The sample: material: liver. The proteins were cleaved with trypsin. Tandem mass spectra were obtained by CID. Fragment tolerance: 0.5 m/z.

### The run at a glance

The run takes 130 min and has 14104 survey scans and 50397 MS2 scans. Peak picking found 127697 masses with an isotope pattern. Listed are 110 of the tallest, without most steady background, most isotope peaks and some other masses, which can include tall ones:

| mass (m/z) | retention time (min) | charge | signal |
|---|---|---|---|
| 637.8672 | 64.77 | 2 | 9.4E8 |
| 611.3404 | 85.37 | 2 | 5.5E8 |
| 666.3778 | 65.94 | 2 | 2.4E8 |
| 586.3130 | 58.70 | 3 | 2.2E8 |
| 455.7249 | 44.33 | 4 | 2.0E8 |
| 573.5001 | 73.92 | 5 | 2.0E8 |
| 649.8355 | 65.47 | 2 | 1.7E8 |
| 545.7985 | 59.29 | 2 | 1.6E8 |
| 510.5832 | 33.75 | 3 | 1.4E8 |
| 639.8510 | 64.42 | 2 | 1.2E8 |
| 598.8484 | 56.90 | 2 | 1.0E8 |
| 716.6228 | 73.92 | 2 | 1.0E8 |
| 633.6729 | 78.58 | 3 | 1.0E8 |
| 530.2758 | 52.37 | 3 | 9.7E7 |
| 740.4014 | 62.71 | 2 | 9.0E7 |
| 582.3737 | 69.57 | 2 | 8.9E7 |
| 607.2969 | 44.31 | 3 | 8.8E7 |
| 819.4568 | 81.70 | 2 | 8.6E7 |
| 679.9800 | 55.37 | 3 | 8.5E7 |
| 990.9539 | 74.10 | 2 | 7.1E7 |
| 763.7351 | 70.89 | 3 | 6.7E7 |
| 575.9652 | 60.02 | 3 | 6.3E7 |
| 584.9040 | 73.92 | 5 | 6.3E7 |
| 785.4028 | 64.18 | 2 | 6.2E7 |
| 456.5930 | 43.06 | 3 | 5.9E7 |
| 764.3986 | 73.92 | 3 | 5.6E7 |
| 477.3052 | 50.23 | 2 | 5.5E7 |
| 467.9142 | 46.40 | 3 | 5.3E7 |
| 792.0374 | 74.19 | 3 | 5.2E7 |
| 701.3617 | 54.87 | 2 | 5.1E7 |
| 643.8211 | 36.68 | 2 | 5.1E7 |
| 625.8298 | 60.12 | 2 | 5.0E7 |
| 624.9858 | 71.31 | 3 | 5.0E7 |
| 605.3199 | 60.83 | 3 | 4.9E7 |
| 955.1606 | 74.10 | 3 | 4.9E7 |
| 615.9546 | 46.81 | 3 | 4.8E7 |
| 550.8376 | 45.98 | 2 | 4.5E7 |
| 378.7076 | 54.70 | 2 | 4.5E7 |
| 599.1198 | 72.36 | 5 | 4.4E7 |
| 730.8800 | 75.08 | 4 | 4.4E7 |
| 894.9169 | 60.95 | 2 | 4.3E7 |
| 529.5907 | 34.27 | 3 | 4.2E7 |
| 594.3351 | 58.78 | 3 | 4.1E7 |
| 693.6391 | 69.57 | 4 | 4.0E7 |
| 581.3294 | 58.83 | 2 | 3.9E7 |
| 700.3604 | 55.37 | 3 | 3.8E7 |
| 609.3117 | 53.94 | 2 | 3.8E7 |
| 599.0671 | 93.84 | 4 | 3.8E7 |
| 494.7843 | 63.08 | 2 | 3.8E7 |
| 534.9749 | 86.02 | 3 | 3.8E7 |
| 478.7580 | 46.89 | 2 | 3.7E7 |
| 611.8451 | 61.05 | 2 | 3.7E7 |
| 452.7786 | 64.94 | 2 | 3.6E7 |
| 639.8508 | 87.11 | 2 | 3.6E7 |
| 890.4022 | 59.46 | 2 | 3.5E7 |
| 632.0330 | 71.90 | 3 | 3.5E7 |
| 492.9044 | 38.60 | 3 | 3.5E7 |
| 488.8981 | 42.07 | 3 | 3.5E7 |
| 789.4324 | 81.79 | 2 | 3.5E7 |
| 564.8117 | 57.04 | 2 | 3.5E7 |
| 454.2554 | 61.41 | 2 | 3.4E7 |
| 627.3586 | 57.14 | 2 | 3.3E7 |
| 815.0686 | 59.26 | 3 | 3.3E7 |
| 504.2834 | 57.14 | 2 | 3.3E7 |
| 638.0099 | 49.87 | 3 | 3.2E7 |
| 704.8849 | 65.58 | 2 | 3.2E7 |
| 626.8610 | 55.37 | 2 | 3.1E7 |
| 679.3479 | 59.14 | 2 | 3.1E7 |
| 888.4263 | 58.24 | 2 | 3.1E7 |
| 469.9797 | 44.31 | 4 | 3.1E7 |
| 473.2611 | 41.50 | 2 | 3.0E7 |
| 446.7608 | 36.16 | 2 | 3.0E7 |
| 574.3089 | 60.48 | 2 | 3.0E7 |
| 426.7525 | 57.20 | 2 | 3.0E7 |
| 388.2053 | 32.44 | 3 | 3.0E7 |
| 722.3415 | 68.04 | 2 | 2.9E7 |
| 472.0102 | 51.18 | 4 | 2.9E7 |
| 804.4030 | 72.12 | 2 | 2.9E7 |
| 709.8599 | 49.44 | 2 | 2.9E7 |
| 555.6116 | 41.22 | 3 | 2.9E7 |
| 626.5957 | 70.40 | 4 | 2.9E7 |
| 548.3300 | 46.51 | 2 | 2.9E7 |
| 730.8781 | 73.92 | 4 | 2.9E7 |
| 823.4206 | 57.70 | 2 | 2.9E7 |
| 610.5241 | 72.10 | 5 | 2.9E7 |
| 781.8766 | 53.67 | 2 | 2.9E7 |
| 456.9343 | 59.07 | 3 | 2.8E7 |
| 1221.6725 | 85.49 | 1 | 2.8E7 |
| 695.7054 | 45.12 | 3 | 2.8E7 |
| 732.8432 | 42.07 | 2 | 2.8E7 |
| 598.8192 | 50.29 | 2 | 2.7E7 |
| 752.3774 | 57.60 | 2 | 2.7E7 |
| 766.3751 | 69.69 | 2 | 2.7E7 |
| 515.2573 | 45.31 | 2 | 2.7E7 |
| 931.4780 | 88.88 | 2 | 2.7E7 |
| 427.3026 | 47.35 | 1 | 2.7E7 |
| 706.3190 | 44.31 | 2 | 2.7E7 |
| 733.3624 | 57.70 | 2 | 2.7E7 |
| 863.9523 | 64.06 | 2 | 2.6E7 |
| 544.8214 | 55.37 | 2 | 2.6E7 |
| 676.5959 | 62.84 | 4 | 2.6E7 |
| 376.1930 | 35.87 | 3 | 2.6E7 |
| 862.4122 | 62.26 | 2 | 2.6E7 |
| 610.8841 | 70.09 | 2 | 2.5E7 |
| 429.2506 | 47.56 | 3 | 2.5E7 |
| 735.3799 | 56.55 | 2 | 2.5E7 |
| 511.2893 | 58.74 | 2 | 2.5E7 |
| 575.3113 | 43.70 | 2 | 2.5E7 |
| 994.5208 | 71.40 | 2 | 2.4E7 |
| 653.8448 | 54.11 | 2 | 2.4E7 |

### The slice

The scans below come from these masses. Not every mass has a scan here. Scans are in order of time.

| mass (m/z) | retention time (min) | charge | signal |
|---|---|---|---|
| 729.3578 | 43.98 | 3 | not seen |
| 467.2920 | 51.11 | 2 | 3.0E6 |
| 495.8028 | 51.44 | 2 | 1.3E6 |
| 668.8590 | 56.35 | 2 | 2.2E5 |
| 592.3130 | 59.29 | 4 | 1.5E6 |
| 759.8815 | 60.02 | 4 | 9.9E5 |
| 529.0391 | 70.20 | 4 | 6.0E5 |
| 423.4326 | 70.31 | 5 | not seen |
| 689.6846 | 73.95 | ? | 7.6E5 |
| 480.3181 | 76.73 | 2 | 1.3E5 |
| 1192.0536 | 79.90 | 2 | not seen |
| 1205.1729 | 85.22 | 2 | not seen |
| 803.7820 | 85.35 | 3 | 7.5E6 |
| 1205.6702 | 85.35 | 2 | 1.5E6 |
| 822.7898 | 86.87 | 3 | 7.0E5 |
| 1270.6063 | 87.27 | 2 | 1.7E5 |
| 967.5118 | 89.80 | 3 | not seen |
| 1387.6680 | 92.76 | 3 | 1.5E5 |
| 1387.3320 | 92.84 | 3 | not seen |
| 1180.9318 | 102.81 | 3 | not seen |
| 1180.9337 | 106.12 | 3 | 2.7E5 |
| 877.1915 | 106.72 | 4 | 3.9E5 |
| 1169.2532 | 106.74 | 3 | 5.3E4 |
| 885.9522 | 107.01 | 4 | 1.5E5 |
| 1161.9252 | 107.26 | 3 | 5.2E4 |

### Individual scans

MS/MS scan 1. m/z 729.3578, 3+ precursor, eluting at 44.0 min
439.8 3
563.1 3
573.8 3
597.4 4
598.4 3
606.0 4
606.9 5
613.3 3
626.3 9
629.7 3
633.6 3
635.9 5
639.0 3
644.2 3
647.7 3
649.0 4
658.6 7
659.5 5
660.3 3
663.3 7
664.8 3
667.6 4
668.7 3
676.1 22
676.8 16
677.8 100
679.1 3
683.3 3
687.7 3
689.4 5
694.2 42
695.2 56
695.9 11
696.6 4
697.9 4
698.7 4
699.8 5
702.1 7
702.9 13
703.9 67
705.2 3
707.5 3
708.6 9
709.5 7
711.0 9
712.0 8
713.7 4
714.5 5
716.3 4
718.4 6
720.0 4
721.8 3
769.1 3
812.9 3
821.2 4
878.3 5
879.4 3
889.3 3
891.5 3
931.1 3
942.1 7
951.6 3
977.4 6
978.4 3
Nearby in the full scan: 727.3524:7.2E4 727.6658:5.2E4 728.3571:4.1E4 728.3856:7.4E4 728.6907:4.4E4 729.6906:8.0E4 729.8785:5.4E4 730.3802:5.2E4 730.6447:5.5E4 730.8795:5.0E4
Sequence: (cam)-ARESYGFNNIVGYPKEER
Certainty: long shot
Fragment ions:
y8: 977.4
y8 isotope: 978.4

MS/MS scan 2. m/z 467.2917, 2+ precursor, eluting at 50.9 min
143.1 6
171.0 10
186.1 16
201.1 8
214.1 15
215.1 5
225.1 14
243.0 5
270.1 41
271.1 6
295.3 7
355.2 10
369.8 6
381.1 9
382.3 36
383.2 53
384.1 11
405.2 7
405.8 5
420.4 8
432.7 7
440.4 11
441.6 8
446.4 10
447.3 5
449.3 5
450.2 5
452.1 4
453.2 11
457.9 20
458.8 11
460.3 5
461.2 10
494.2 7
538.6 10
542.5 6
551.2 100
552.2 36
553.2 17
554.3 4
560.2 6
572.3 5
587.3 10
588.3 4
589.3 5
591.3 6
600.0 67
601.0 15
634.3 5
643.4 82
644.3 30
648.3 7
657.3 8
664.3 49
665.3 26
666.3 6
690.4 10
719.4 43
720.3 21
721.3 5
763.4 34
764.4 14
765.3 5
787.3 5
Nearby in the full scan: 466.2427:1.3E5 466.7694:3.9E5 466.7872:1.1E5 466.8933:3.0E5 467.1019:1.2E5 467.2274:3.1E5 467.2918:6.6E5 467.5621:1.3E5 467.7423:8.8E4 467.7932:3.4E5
Sequence: GLVLGIYAK
Certainty: near certain
Fragment ions:
y5: 551.2
b4: 383.2
y6: 664.3
b3: 270.1
y5 isotope: 552.2
y7++: 382.3
y7: 763.4
y6 isotope: 665.3
y7 isotope: 764.4
b4 isotope: 384.1
a4: 355.2
b2: 171.0
y3: 381.1
y2-NH3: 201.1
y4: 494.2
a2: 143.1
b8: 787.3

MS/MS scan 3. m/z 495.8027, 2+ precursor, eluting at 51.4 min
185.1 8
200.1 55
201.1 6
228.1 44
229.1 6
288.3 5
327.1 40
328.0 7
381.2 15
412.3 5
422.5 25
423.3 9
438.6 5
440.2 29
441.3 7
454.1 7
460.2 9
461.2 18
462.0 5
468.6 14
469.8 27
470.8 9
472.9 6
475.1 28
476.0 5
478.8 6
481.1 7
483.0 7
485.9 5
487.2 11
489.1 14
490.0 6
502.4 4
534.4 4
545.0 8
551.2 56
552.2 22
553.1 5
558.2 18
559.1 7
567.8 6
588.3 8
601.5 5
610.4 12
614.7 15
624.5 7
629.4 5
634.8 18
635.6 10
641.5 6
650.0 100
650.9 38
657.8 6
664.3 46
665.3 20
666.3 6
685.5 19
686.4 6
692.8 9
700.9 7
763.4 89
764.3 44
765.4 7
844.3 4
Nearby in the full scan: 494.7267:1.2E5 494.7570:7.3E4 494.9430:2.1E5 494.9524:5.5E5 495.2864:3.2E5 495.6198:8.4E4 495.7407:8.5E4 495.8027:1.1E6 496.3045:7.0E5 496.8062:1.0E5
Relative to scan 2, the neutral mass is about 57.02 Da heavier. Shared peaks include that scan's y3, y5, y6 and y7. Shifted by that mass: that scan's b2 to 228.1, b3 to 327.1, b4 to 440.2.
Sequence: (cam)-GLVLGIYAK
Certainty: very likely
Fragment ions:
y7: 763.4
y5: 551.2
a2: 200.1
y6: 664.3
b2: 228.1
y7 isotope: 764.3
b3: 327.1
b4: 440.2
y5 isotope: 552.2
y6 isotope: 665.3
y3: 381.2
b6: 610.4
b4 isotope: 441.3
a4: 412.3

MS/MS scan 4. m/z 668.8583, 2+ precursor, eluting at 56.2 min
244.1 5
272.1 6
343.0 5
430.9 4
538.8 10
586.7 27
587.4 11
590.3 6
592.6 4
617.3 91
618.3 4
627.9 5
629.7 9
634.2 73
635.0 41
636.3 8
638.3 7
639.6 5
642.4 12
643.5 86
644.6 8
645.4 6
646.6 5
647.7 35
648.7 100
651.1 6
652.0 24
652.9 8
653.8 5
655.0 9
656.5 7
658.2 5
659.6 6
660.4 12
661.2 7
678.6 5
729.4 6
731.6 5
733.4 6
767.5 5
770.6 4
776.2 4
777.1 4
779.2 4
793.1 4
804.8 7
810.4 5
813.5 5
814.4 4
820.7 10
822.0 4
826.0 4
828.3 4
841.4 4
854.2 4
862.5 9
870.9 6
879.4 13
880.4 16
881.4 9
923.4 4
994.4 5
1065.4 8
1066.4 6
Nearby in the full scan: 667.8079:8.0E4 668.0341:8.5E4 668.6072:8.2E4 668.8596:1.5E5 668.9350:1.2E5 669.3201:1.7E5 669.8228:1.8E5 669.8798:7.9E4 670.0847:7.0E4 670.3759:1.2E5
Sequence: (cam)-TLAFASVDLTNK
Certainty: long shot
Fragment ions:
b8: 862.5
y10: 1065.4
y5: 590.3
y10 isotope: 1066.4
b2: 272.1
b7-H2O: 729.4
y9: 994.4

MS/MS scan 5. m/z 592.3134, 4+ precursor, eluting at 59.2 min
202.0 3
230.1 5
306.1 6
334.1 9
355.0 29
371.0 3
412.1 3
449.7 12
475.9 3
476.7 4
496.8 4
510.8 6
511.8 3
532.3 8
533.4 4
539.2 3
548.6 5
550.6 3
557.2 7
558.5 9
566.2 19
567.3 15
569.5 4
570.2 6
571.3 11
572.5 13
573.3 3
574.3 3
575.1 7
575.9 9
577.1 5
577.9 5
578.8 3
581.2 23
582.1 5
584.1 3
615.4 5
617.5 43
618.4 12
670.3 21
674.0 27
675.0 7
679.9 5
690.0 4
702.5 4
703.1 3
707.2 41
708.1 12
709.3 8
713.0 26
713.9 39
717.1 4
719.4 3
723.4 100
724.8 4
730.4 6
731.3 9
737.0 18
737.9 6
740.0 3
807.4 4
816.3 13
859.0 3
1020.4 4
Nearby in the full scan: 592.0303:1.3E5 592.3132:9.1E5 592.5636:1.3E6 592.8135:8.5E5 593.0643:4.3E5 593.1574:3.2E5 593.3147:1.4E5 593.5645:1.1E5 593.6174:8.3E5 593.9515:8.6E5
Sequence: (cam)-TAEYKAWLLGLLRQHGC(cam)HR
Certainty: toss-up
Fragment ions:
y10++: 617.5
y17-H2O+++: 707.2
y11++: 674.0
y17+++: 713.0
y16+++: 670.3
y18+++: 737.0
y11+++: 449.7
b9-H2O++: 558.5
y12++: 730.4
b2: 230.1
b8: 1020.4
y14++: 859.0

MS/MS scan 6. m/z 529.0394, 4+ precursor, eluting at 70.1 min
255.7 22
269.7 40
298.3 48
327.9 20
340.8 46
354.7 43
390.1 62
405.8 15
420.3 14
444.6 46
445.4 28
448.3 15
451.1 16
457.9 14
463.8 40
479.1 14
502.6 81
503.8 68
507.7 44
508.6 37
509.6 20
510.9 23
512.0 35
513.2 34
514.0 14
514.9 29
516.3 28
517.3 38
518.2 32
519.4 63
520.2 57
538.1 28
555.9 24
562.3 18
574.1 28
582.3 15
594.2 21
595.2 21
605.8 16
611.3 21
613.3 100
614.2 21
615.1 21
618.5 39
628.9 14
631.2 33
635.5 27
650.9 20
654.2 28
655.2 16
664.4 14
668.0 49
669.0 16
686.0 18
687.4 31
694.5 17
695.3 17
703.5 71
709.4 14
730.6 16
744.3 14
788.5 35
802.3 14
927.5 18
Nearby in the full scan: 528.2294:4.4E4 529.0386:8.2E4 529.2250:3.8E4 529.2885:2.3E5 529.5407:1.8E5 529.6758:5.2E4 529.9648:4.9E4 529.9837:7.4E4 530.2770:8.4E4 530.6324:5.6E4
Sequence: RFPHGIAFLADYAHSLGLK
Certainty: near certain
Fragment ions:
b11++: 613.3
y9++: 502.6
y13++: 703.5
y12++: 668.0
b5++: 298.3
b6++: 354.7
b8++ or b12+++: 463.8
b4++: 269.7
y5: 517.3
y15++: 788.5
y10++ or b4: 538.1
y6: 654.2
b10++: 555.9
y6++: 327.9
b17++: 927.5
b12-H2O++: 686.0
b13++: 730.6
y6 isotope: 655.2

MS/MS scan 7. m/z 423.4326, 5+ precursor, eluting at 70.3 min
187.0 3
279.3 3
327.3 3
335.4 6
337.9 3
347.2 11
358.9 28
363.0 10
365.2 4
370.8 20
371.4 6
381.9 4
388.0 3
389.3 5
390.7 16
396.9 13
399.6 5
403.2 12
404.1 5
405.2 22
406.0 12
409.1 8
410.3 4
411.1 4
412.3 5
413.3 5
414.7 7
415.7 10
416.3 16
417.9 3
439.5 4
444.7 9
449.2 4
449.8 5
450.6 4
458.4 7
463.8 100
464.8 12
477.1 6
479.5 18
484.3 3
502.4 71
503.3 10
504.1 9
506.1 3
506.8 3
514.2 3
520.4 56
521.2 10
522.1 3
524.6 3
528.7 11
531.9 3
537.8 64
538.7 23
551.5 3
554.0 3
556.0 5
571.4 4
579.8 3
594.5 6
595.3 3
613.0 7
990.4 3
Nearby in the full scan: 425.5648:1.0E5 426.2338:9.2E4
Sequence: RFPHGIAFLADYAHSLGLK
Certainty: near certain
Fragment ions:
b8++ or b12+++: 463.8
y9++: 502.4
y10++: 537.8
b9++: 520.4
y10+++: 358.9
b7++ or y11-H2O+++: 390.7
y11+++: 396.9
y8++: 444.7
y11++: 594.5
y4-NH3: 413.3
y4-H2O: 412.3

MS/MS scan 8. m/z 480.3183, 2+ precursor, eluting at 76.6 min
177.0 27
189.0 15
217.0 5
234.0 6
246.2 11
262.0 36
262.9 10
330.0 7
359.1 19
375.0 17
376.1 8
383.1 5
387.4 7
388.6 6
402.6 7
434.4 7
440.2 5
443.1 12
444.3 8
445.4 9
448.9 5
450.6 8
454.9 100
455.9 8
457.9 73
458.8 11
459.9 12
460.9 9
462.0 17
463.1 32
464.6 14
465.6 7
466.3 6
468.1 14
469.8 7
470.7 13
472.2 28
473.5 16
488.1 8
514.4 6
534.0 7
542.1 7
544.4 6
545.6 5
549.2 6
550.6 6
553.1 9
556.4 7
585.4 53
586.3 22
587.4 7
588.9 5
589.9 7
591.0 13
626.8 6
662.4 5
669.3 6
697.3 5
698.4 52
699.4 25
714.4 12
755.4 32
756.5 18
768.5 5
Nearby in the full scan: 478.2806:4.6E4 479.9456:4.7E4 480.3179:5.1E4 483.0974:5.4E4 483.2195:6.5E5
Sequence: (cam)-FGLLLLVK
Certainty: likely
Fragment ions:
y5: 585.4
y6: 698.4
b2: 262.0
y7: 755.4
y4: 472.2
a1: 177.0
y6 isotope: 699.4
y5 isotope: 586.3
y3: 359.1
y7 isotope: 756.5
b3: 375.0
b6: 714.4
y2: 246.2
b4: 488.1
a2: 234.0

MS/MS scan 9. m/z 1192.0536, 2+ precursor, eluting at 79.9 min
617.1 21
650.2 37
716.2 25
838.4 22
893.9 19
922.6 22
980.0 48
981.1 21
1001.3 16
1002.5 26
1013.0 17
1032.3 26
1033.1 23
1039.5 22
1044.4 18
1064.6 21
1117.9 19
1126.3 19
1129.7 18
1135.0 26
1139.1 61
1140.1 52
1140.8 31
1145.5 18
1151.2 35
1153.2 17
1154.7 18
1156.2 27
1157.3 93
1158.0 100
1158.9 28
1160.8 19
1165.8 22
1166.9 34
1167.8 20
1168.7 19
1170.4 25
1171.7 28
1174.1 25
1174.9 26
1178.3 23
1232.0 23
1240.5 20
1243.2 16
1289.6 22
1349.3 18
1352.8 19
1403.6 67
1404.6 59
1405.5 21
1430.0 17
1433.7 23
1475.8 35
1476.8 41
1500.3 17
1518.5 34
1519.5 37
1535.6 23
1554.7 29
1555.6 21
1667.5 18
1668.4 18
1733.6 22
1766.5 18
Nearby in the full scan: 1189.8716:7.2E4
Sequence: (cam)-DFNDTSQDPDFTQVVELDLK
Certainty: long shot
Fragment ions:
y12: 1403.6
y12 isotope: 1404.6
b8: 980.0
y13 isotope: 1519.5
b5: 650.2
y13: 1518.5
y18++: 1032.3
b10-H2O: 1174.1
y6: 716.2
y15: 1733.6
b8 isotope: 981.1
y5: 617.1
y9: 1044.4
b15: 1766.5
b14: 1667.5
b14 isotope: 1668.4

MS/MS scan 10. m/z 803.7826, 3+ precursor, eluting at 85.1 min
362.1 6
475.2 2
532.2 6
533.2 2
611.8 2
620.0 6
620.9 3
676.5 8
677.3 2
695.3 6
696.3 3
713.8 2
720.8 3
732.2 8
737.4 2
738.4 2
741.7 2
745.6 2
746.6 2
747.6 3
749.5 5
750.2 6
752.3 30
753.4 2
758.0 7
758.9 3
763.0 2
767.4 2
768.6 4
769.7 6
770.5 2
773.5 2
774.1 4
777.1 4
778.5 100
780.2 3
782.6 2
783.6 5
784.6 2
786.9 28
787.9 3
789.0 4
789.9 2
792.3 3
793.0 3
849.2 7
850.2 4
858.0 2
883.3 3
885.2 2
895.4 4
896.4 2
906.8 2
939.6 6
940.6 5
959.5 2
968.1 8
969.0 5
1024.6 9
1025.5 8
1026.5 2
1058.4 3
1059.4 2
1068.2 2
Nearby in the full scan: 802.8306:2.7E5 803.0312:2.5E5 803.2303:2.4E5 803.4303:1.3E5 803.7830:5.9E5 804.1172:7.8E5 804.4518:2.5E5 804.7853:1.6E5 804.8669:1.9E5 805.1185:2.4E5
Sequence: AVQAVLRNLC(cam)LLYSLYGISQK
Certainty: very likely
Fragment ions:
b18++: 1024.6
b17++: 968.1
b13++: 758.0
y3: 362.1
y6: 695.3
y5: 532.2
b16++: 939.6
y8: 895.4
y9: 1058.4
y6 isotope: 696.3
y5 isotope: 533.2
y9 isotope: 1059.4
b7: 738.4
b15++: 858.0
y8 isotope: 896.4

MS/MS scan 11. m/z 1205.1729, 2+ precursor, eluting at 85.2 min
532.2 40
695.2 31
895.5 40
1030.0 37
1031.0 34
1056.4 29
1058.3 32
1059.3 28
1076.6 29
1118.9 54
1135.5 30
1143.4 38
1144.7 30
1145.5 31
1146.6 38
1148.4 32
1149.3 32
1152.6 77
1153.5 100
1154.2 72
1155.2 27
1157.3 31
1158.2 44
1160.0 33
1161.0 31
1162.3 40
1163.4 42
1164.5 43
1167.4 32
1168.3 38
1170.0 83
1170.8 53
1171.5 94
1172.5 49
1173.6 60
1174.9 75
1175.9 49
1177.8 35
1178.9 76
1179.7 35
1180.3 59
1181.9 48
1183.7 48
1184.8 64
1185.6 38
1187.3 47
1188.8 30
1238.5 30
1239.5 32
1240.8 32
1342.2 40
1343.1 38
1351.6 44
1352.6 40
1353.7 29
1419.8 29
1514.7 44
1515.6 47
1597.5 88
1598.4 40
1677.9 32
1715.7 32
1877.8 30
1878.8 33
The same neutral mass as scan 10, at another charge and at about the same time. Recurring here: scan 10's y5, y6, y8 and y9.
Sequence: AVQAVLRNLC(cam)LLYSLYGISQK
Certainty: very likely
Fragment ions:
y10: 1171.5
y10 isotope: 1172.5
b13 isotope: 1515.6
b13: 1514.7
b12: 1351.6
y5: 532.2
b12 isotope: 1352.6
y8: 895.5
b16 isotope: 1878.8
y9: 1058.3
y6: 695.2
b16: 1877.8
b11: 1238.5
y18++: 1056.4

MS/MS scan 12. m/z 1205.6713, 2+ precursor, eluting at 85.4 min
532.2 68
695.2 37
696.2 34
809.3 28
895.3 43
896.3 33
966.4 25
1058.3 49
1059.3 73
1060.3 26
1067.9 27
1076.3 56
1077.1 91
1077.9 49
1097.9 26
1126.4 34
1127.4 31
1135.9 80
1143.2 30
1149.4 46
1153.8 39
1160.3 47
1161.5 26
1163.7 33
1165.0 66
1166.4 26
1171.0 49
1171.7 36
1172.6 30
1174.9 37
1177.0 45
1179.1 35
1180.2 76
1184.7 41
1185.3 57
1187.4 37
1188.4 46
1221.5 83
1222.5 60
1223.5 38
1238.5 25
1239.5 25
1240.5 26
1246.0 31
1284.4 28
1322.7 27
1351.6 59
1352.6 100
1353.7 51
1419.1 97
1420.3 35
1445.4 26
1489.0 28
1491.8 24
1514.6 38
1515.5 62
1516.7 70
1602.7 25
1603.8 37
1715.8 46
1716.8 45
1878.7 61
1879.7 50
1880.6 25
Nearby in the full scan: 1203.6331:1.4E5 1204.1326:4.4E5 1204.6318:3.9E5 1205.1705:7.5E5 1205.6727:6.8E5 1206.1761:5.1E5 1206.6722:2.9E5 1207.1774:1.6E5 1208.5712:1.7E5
Sequence: AVQAVLRN(deam)LC(cam)LLYSLYGISQK
Certainty: toss-up
Close rivals: AVQAVLRNLC(cam)LLYSLYGISQK isolated at M+1 [long shot]; AVQ(deam)AVLRNLC(cam)LLYSLYGISQK [long shot]
The 1 Da shift has two readings: isotope or deamidation.
Fragment ions (top candidate):
b12: 1352.6
b11-H2O: 1221.5
y5: 532.2
b16: 1878.7
b11-H2O isotope: 1222.5
b12 isotope: 1353.7
b16 isotope: 1879.7
y9: 1058.3
b15: 1715.8
b15 isotope: 1716.8
y8: 895.3
y6: 695.2
b10: 1126.4
b10 isotope: 1127.4
y11: 1284.4
b14: 1602.7
b11: 1239.5
b9: 966.4

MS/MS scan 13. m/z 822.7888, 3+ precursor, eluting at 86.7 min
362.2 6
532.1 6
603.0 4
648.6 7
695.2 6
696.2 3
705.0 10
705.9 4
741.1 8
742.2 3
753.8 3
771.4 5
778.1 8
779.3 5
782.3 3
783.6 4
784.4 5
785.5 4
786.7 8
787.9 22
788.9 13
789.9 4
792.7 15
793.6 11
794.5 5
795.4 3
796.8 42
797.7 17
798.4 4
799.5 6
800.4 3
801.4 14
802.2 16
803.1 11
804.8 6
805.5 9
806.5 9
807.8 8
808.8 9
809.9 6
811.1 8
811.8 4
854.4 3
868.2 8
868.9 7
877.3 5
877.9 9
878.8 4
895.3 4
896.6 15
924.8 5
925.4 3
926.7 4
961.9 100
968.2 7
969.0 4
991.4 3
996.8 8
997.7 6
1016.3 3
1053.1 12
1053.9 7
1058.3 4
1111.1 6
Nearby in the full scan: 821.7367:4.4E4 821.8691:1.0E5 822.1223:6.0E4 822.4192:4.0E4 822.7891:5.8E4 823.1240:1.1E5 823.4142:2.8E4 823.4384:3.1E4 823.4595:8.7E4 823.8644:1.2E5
Compared with scan 10, this peptide measures about 57.02 Da heavier. Recurring here: that scan's y3. Shifted by that mass, divided by the ion's charge: that scan's b13++ to 786.7, b16++ to 968.2, b17++ to 996.8, b18++ to 1053.1.
Sequence: (cam)-AVQAVLRNLC(cam)LLYSLYGISQK
Certainty: likely
Fragment ions:
b18++: 1053.1
b12++: 705.0
b15-NH3++ or b15-H2O++: 877.9
b17++: 996.8
b13++: 786.7
b16++: 968.2
b11++: 648.6
y3: 362.2

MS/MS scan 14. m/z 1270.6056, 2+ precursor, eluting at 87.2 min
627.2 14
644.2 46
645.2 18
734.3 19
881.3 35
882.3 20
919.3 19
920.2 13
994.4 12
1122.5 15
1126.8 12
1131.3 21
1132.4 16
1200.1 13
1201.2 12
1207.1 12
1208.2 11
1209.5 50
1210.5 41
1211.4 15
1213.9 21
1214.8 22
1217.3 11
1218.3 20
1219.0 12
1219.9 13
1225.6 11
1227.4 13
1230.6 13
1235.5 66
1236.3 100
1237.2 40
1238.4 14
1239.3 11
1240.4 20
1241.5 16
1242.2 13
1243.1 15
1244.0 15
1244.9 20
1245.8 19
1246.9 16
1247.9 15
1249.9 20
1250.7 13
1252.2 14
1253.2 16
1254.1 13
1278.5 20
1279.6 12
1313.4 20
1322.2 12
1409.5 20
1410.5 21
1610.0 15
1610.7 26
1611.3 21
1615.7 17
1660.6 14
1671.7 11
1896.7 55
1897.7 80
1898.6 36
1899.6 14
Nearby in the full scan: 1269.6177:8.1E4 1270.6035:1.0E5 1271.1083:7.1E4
Sequence: (cam)-AC(cam)GANLPENFSISQIFSQAMAAR
Certainty: long shot
Fragment ions:
y17 isotope: 1897.7
y17: 1896.7
y11: 1209.5
b6: 644.2
y11 isotope: 1210.5
y8: 881.3
y13 isotope: 1410.5
b10: 1131.3
y13: 1409.5
b11: 1218.3
y8 isotope: 882.3
b12-H2O: 1313.4
y7: 734.3
b6 isotope: 645.2
b10 isotope: 1132.4
y10: 1122.5
b6-NH3: 627.2
y9: 994.4

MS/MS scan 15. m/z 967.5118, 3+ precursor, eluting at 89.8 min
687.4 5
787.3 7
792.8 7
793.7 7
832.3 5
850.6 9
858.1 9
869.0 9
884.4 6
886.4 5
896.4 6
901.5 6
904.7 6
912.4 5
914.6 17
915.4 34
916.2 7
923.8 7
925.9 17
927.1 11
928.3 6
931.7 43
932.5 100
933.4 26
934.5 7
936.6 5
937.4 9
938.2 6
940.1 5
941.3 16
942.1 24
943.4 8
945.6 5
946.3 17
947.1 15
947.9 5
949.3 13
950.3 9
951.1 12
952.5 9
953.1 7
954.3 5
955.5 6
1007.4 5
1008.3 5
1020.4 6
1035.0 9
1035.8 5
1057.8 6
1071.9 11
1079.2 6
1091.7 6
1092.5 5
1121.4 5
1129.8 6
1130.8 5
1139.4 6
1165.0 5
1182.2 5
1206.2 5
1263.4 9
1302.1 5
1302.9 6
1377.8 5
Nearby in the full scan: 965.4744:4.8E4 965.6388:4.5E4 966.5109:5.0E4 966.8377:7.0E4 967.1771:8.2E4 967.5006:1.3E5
Sequence: LLGFGSALLDNVDPNPENFVGAGIIQTK isolated at M+1
Certainty: long shot
Close rivals: LLGFGSALLDN(deam)VDPNPENFVGAGIIQTK [long shot]
The 1 Da shift has two readings: isotope or deamidation.
Fragment ions (top candidate):
y16++: 850.6

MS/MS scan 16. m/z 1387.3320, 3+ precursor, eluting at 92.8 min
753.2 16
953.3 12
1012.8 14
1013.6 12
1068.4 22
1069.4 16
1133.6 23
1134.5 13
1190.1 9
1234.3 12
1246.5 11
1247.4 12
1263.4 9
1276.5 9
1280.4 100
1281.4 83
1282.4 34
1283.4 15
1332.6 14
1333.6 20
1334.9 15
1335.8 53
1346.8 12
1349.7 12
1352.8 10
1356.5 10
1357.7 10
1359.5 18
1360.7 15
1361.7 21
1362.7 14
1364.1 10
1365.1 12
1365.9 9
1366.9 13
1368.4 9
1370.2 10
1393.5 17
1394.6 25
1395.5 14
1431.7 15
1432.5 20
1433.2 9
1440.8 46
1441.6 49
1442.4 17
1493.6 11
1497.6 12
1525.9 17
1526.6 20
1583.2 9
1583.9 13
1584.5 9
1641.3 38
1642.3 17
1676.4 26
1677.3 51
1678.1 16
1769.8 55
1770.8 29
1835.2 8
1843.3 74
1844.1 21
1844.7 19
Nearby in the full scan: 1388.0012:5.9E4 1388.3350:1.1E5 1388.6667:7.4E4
Sequence: GGFTIFWADDGLDTGDLLLQKEC(cam)DVLPDDTVSTLYNR
Certainty: near certain
Fragment ions:
y11 or b12: 1280.4
y32++: 1843.3
y31++: 1769.8
y25++ or b26++: 1440.8
y30++: 1676.4
y19++: 1133.6
y9 or b20++: 1068.4
y12: 1393.5
y27++: 1525.9
y6: 753.2
b26-H2O++ or y25-H2O++: 1431.7
b24++: 1334.9
y23++: 1332.6
y8: 953.3
y26++: 1497.6
y21++: 1246.5
y36+++: 1368.4
y28++: 1583.2
y20++: 1190.1

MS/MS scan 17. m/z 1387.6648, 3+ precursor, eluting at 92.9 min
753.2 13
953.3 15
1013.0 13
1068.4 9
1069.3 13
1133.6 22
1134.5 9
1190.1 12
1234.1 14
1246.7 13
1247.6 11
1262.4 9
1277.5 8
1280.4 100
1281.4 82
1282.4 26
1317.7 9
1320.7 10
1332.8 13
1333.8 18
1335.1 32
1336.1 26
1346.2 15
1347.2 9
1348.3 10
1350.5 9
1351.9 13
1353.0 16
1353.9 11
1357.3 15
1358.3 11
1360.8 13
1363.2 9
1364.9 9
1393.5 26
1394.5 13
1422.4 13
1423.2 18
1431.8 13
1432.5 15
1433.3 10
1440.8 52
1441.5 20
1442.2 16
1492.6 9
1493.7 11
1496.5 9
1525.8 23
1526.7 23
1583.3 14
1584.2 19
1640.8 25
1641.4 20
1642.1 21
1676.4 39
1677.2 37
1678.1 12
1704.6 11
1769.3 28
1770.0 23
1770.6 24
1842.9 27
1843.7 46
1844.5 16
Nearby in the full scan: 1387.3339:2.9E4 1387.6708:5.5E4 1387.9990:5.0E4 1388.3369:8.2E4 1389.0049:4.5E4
Sequence: GGFTIFWADDGLDTGDLLLQKEC(cam)DVLPDDTVSTLYNR isolated at M+1
Certainty: near certain
Fragment ions:
y11 or b12: 1280.4
y25++ or b26++: 1440.8
y30++: 1676.4
b24++: 1335.1
y31++: 1769.3
y32++: 1842.9
y12: 1393.5
y29++: 1640.8
y27++: 1525.8
y19++: 1133.6
y8: 953.3
y28++: 1583.3
y23++: 1332.8
y21++: 1246.7
y6: 753.2
y12 isotope: 1394.5
y17++: 1013.0
y20++: 1190.1
b31++: 1704.6
y9 or b20++: 1068.4
y13: 1492.6
b12-H2O or y11-H2O: 1262.4
b14: 1496.5

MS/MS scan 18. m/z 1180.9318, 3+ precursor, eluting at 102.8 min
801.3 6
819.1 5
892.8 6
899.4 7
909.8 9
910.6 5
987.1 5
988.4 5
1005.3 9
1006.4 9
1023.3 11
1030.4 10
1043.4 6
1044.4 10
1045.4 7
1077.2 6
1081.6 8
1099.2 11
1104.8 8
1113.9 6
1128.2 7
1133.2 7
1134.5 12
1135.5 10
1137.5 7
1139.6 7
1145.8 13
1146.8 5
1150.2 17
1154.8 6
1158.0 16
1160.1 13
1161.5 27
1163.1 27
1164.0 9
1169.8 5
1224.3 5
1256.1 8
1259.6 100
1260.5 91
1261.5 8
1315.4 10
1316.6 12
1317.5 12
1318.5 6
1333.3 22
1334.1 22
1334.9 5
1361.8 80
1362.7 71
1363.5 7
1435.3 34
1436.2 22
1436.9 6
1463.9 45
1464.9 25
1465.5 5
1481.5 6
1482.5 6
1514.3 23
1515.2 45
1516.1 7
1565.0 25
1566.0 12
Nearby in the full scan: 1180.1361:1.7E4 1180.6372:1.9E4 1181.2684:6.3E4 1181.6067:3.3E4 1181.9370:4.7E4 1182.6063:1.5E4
Sequence: no confident match

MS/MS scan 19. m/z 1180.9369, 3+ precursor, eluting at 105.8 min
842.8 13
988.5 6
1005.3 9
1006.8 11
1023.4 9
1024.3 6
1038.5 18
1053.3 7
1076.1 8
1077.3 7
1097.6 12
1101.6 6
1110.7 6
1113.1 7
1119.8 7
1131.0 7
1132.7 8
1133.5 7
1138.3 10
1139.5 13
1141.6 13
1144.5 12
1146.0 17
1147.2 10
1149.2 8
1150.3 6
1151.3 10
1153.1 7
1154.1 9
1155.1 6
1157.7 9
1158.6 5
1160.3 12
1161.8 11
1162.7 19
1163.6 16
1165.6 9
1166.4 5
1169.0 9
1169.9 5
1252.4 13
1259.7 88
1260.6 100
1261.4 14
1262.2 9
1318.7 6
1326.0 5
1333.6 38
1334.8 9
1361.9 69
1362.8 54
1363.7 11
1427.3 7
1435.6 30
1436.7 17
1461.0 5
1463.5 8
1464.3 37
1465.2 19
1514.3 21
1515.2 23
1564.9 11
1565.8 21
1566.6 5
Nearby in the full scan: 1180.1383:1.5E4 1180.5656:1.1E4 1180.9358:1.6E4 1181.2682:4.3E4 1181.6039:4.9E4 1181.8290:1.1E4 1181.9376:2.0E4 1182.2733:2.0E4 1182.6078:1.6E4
Sequence: not identified

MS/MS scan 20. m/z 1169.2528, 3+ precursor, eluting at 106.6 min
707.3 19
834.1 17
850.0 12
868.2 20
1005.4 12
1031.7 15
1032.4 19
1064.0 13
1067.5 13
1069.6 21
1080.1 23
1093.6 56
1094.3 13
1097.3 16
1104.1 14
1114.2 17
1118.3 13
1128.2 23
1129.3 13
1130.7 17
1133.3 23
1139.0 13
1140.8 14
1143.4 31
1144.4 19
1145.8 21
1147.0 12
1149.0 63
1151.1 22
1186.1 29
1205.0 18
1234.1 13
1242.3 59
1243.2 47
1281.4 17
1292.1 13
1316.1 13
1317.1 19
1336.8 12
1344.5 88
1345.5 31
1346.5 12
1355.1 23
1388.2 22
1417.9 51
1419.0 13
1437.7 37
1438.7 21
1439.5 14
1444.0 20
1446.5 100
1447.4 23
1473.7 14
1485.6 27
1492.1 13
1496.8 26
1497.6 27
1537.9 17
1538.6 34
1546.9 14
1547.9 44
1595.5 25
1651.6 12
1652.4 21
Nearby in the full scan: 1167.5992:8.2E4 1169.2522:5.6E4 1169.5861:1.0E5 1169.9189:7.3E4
Sequence: LDALTTGFGFPVGAATLADEVGVDVAQHVAEDLGK plus a sodium ion in place of a proton (+21.982 Da), site not determined
Certainty: very likely
Fragment ions:
y29++: 1446.5
y27++: 1344.5
y25++: 1242.3
y33+++: 1093.6
y28++: 1417.9
y14: 1437.7
y30++: 1496.8
b32++: 1595.5
y21++: 1080.1
b28++: 1388.2
y14 isotope: 1438.7
b31++: 1537.9
b23-H2O++: 1104.1
b30++: 1473.7
y10: 1067.5
y26++: 1316.1

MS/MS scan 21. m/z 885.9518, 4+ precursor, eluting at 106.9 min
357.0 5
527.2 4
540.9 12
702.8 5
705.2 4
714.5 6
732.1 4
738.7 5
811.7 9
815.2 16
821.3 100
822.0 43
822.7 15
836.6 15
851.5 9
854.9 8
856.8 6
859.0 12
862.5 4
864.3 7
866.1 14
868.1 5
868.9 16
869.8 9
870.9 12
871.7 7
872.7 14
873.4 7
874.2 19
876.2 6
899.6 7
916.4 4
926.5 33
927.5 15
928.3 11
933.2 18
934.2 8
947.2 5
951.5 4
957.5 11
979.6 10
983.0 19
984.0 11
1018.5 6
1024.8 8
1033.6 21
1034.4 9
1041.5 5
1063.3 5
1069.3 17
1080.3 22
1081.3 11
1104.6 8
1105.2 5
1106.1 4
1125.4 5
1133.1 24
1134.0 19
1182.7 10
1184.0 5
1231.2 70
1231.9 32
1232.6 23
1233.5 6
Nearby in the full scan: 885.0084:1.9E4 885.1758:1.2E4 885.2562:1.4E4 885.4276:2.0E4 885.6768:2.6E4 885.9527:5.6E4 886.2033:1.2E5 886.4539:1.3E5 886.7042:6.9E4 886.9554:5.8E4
Sequence: no reliable match

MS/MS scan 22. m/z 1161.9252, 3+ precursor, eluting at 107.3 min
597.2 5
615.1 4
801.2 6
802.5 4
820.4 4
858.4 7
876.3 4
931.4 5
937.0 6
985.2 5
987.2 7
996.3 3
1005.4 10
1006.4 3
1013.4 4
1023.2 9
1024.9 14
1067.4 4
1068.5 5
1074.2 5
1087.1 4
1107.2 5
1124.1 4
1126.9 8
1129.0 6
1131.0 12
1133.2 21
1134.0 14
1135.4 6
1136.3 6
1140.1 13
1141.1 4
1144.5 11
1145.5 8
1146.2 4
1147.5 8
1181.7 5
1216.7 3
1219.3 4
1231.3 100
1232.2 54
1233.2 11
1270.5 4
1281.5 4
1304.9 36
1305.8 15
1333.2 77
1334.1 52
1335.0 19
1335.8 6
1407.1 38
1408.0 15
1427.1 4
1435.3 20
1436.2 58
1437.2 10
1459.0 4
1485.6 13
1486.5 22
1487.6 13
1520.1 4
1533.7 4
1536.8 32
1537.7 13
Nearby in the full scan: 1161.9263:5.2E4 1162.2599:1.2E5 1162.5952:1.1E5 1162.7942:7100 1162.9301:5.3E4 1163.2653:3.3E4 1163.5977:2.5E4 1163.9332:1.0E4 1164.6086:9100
Relative to scan 20, the neutral mass is about 21.98 Da lighter. Moved by the same mass, divided by the ion's charge: scan 20's y25++ to 1231.3, y26++ to 1304.9, y27++ to 1333.2, y28++ to 1407.1, y29++ to 1435.3.
Sequence: LDALTTGFGFPVGAATLADEVGVDVAQHVAEDLGK
Certainty: very likely
Fragment ions:
y25++: 1231.3
y27++: 1333.2
y28++: 1407.1
y26++: 1304.9
y15: 1536.8
y23++: 1133.2
y29++: 1435.3
y15 isotope: 1537.7
y30++: 1485.6
b10-H2O: 1005.4
b9-H2O: 858.4
y12: 1281.5
b9: 876.3
b10-H2O isotope: 1006.4

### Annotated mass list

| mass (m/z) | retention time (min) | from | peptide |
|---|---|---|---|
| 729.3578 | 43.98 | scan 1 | (cam)-ARESYGFNNIVGYPKEER (only a guess) |
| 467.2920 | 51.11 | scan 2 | GLVLGIYAK |
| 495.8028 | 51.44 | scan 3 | (cam)-GLVLGIYAK |
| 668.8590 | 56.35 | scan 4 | (cam)-TLAFASVDLTNK (only a guess) |
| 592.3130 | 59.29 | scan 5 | (cam)-TAEYKAWLLGLLRQHGC(cam)HR (uncertain) |
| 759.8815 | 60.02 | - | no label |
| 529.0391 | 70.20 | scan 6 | RFPHGIAFLADYAHSLGLK |
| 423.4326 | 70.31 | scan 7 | RFPHGIAFLADYAHSLGLK |
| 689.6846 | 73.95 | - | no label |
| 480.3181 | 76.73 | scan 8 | (cam)-FGLLLLVK (uncertain) |
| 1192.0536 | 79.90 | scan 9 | (cam)-DFNDTSQDPDFTQVVELDLK (only a guess) |
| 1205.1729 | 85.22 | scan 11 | AVQAVLRNLC(cam)LLYSLYGISQK |
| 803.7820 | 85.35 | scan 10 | AVQAVLRNLC(cam)LLYSLYGISQK |
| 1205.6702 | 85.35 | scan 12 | AVQAVLRN(deam)LC(cam)LLYSLYGISQK (only a guess) |
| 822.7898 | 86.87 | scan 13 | (cam)-AVQAVLRNLC(cam)LLYSLYGISQK (uncertain) |
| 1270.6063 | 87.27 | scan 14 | (cam)-AC(cam)GANLPENFSISQIFSQAMAAR (only a guess) |
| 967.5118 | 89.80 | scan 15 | LLGFGSALLDNVDPNPENFVGAGIIQTK isolated at M+1 (only a guess) |
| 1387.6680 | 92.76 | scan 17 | GGFTIFWADDGLDTGDLLLQKEC(cam)DVLPDDTVSTLYNR isolated at M+1 |
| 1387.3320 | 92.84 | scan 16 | GGFTIFWADDGLDTGDLLLQKEC(cam)DVLPDDTVSTLYNR |
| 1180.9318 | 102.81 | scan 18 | no label |
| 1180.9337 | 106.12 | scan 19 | no label |
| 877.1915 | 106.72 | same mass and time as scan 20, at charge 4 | LDALTTGFGFPVGAATLADEVGVDVAQHVAEDLGK plus a sodium ion in place of a proton (+21.982 Da), site not determined |
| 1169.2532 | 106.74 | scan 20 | LDALTTGFGFPVGAATLADEVGVDVAQHVAEDLGK + a sodium ion in place of a proton (+21.982 Da) (site open) |
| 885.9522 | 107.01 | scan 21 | no label |
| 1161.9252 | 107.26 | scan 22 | LDALTTGFGFPVGAATLADEVGVDVAQHVAEDLGK |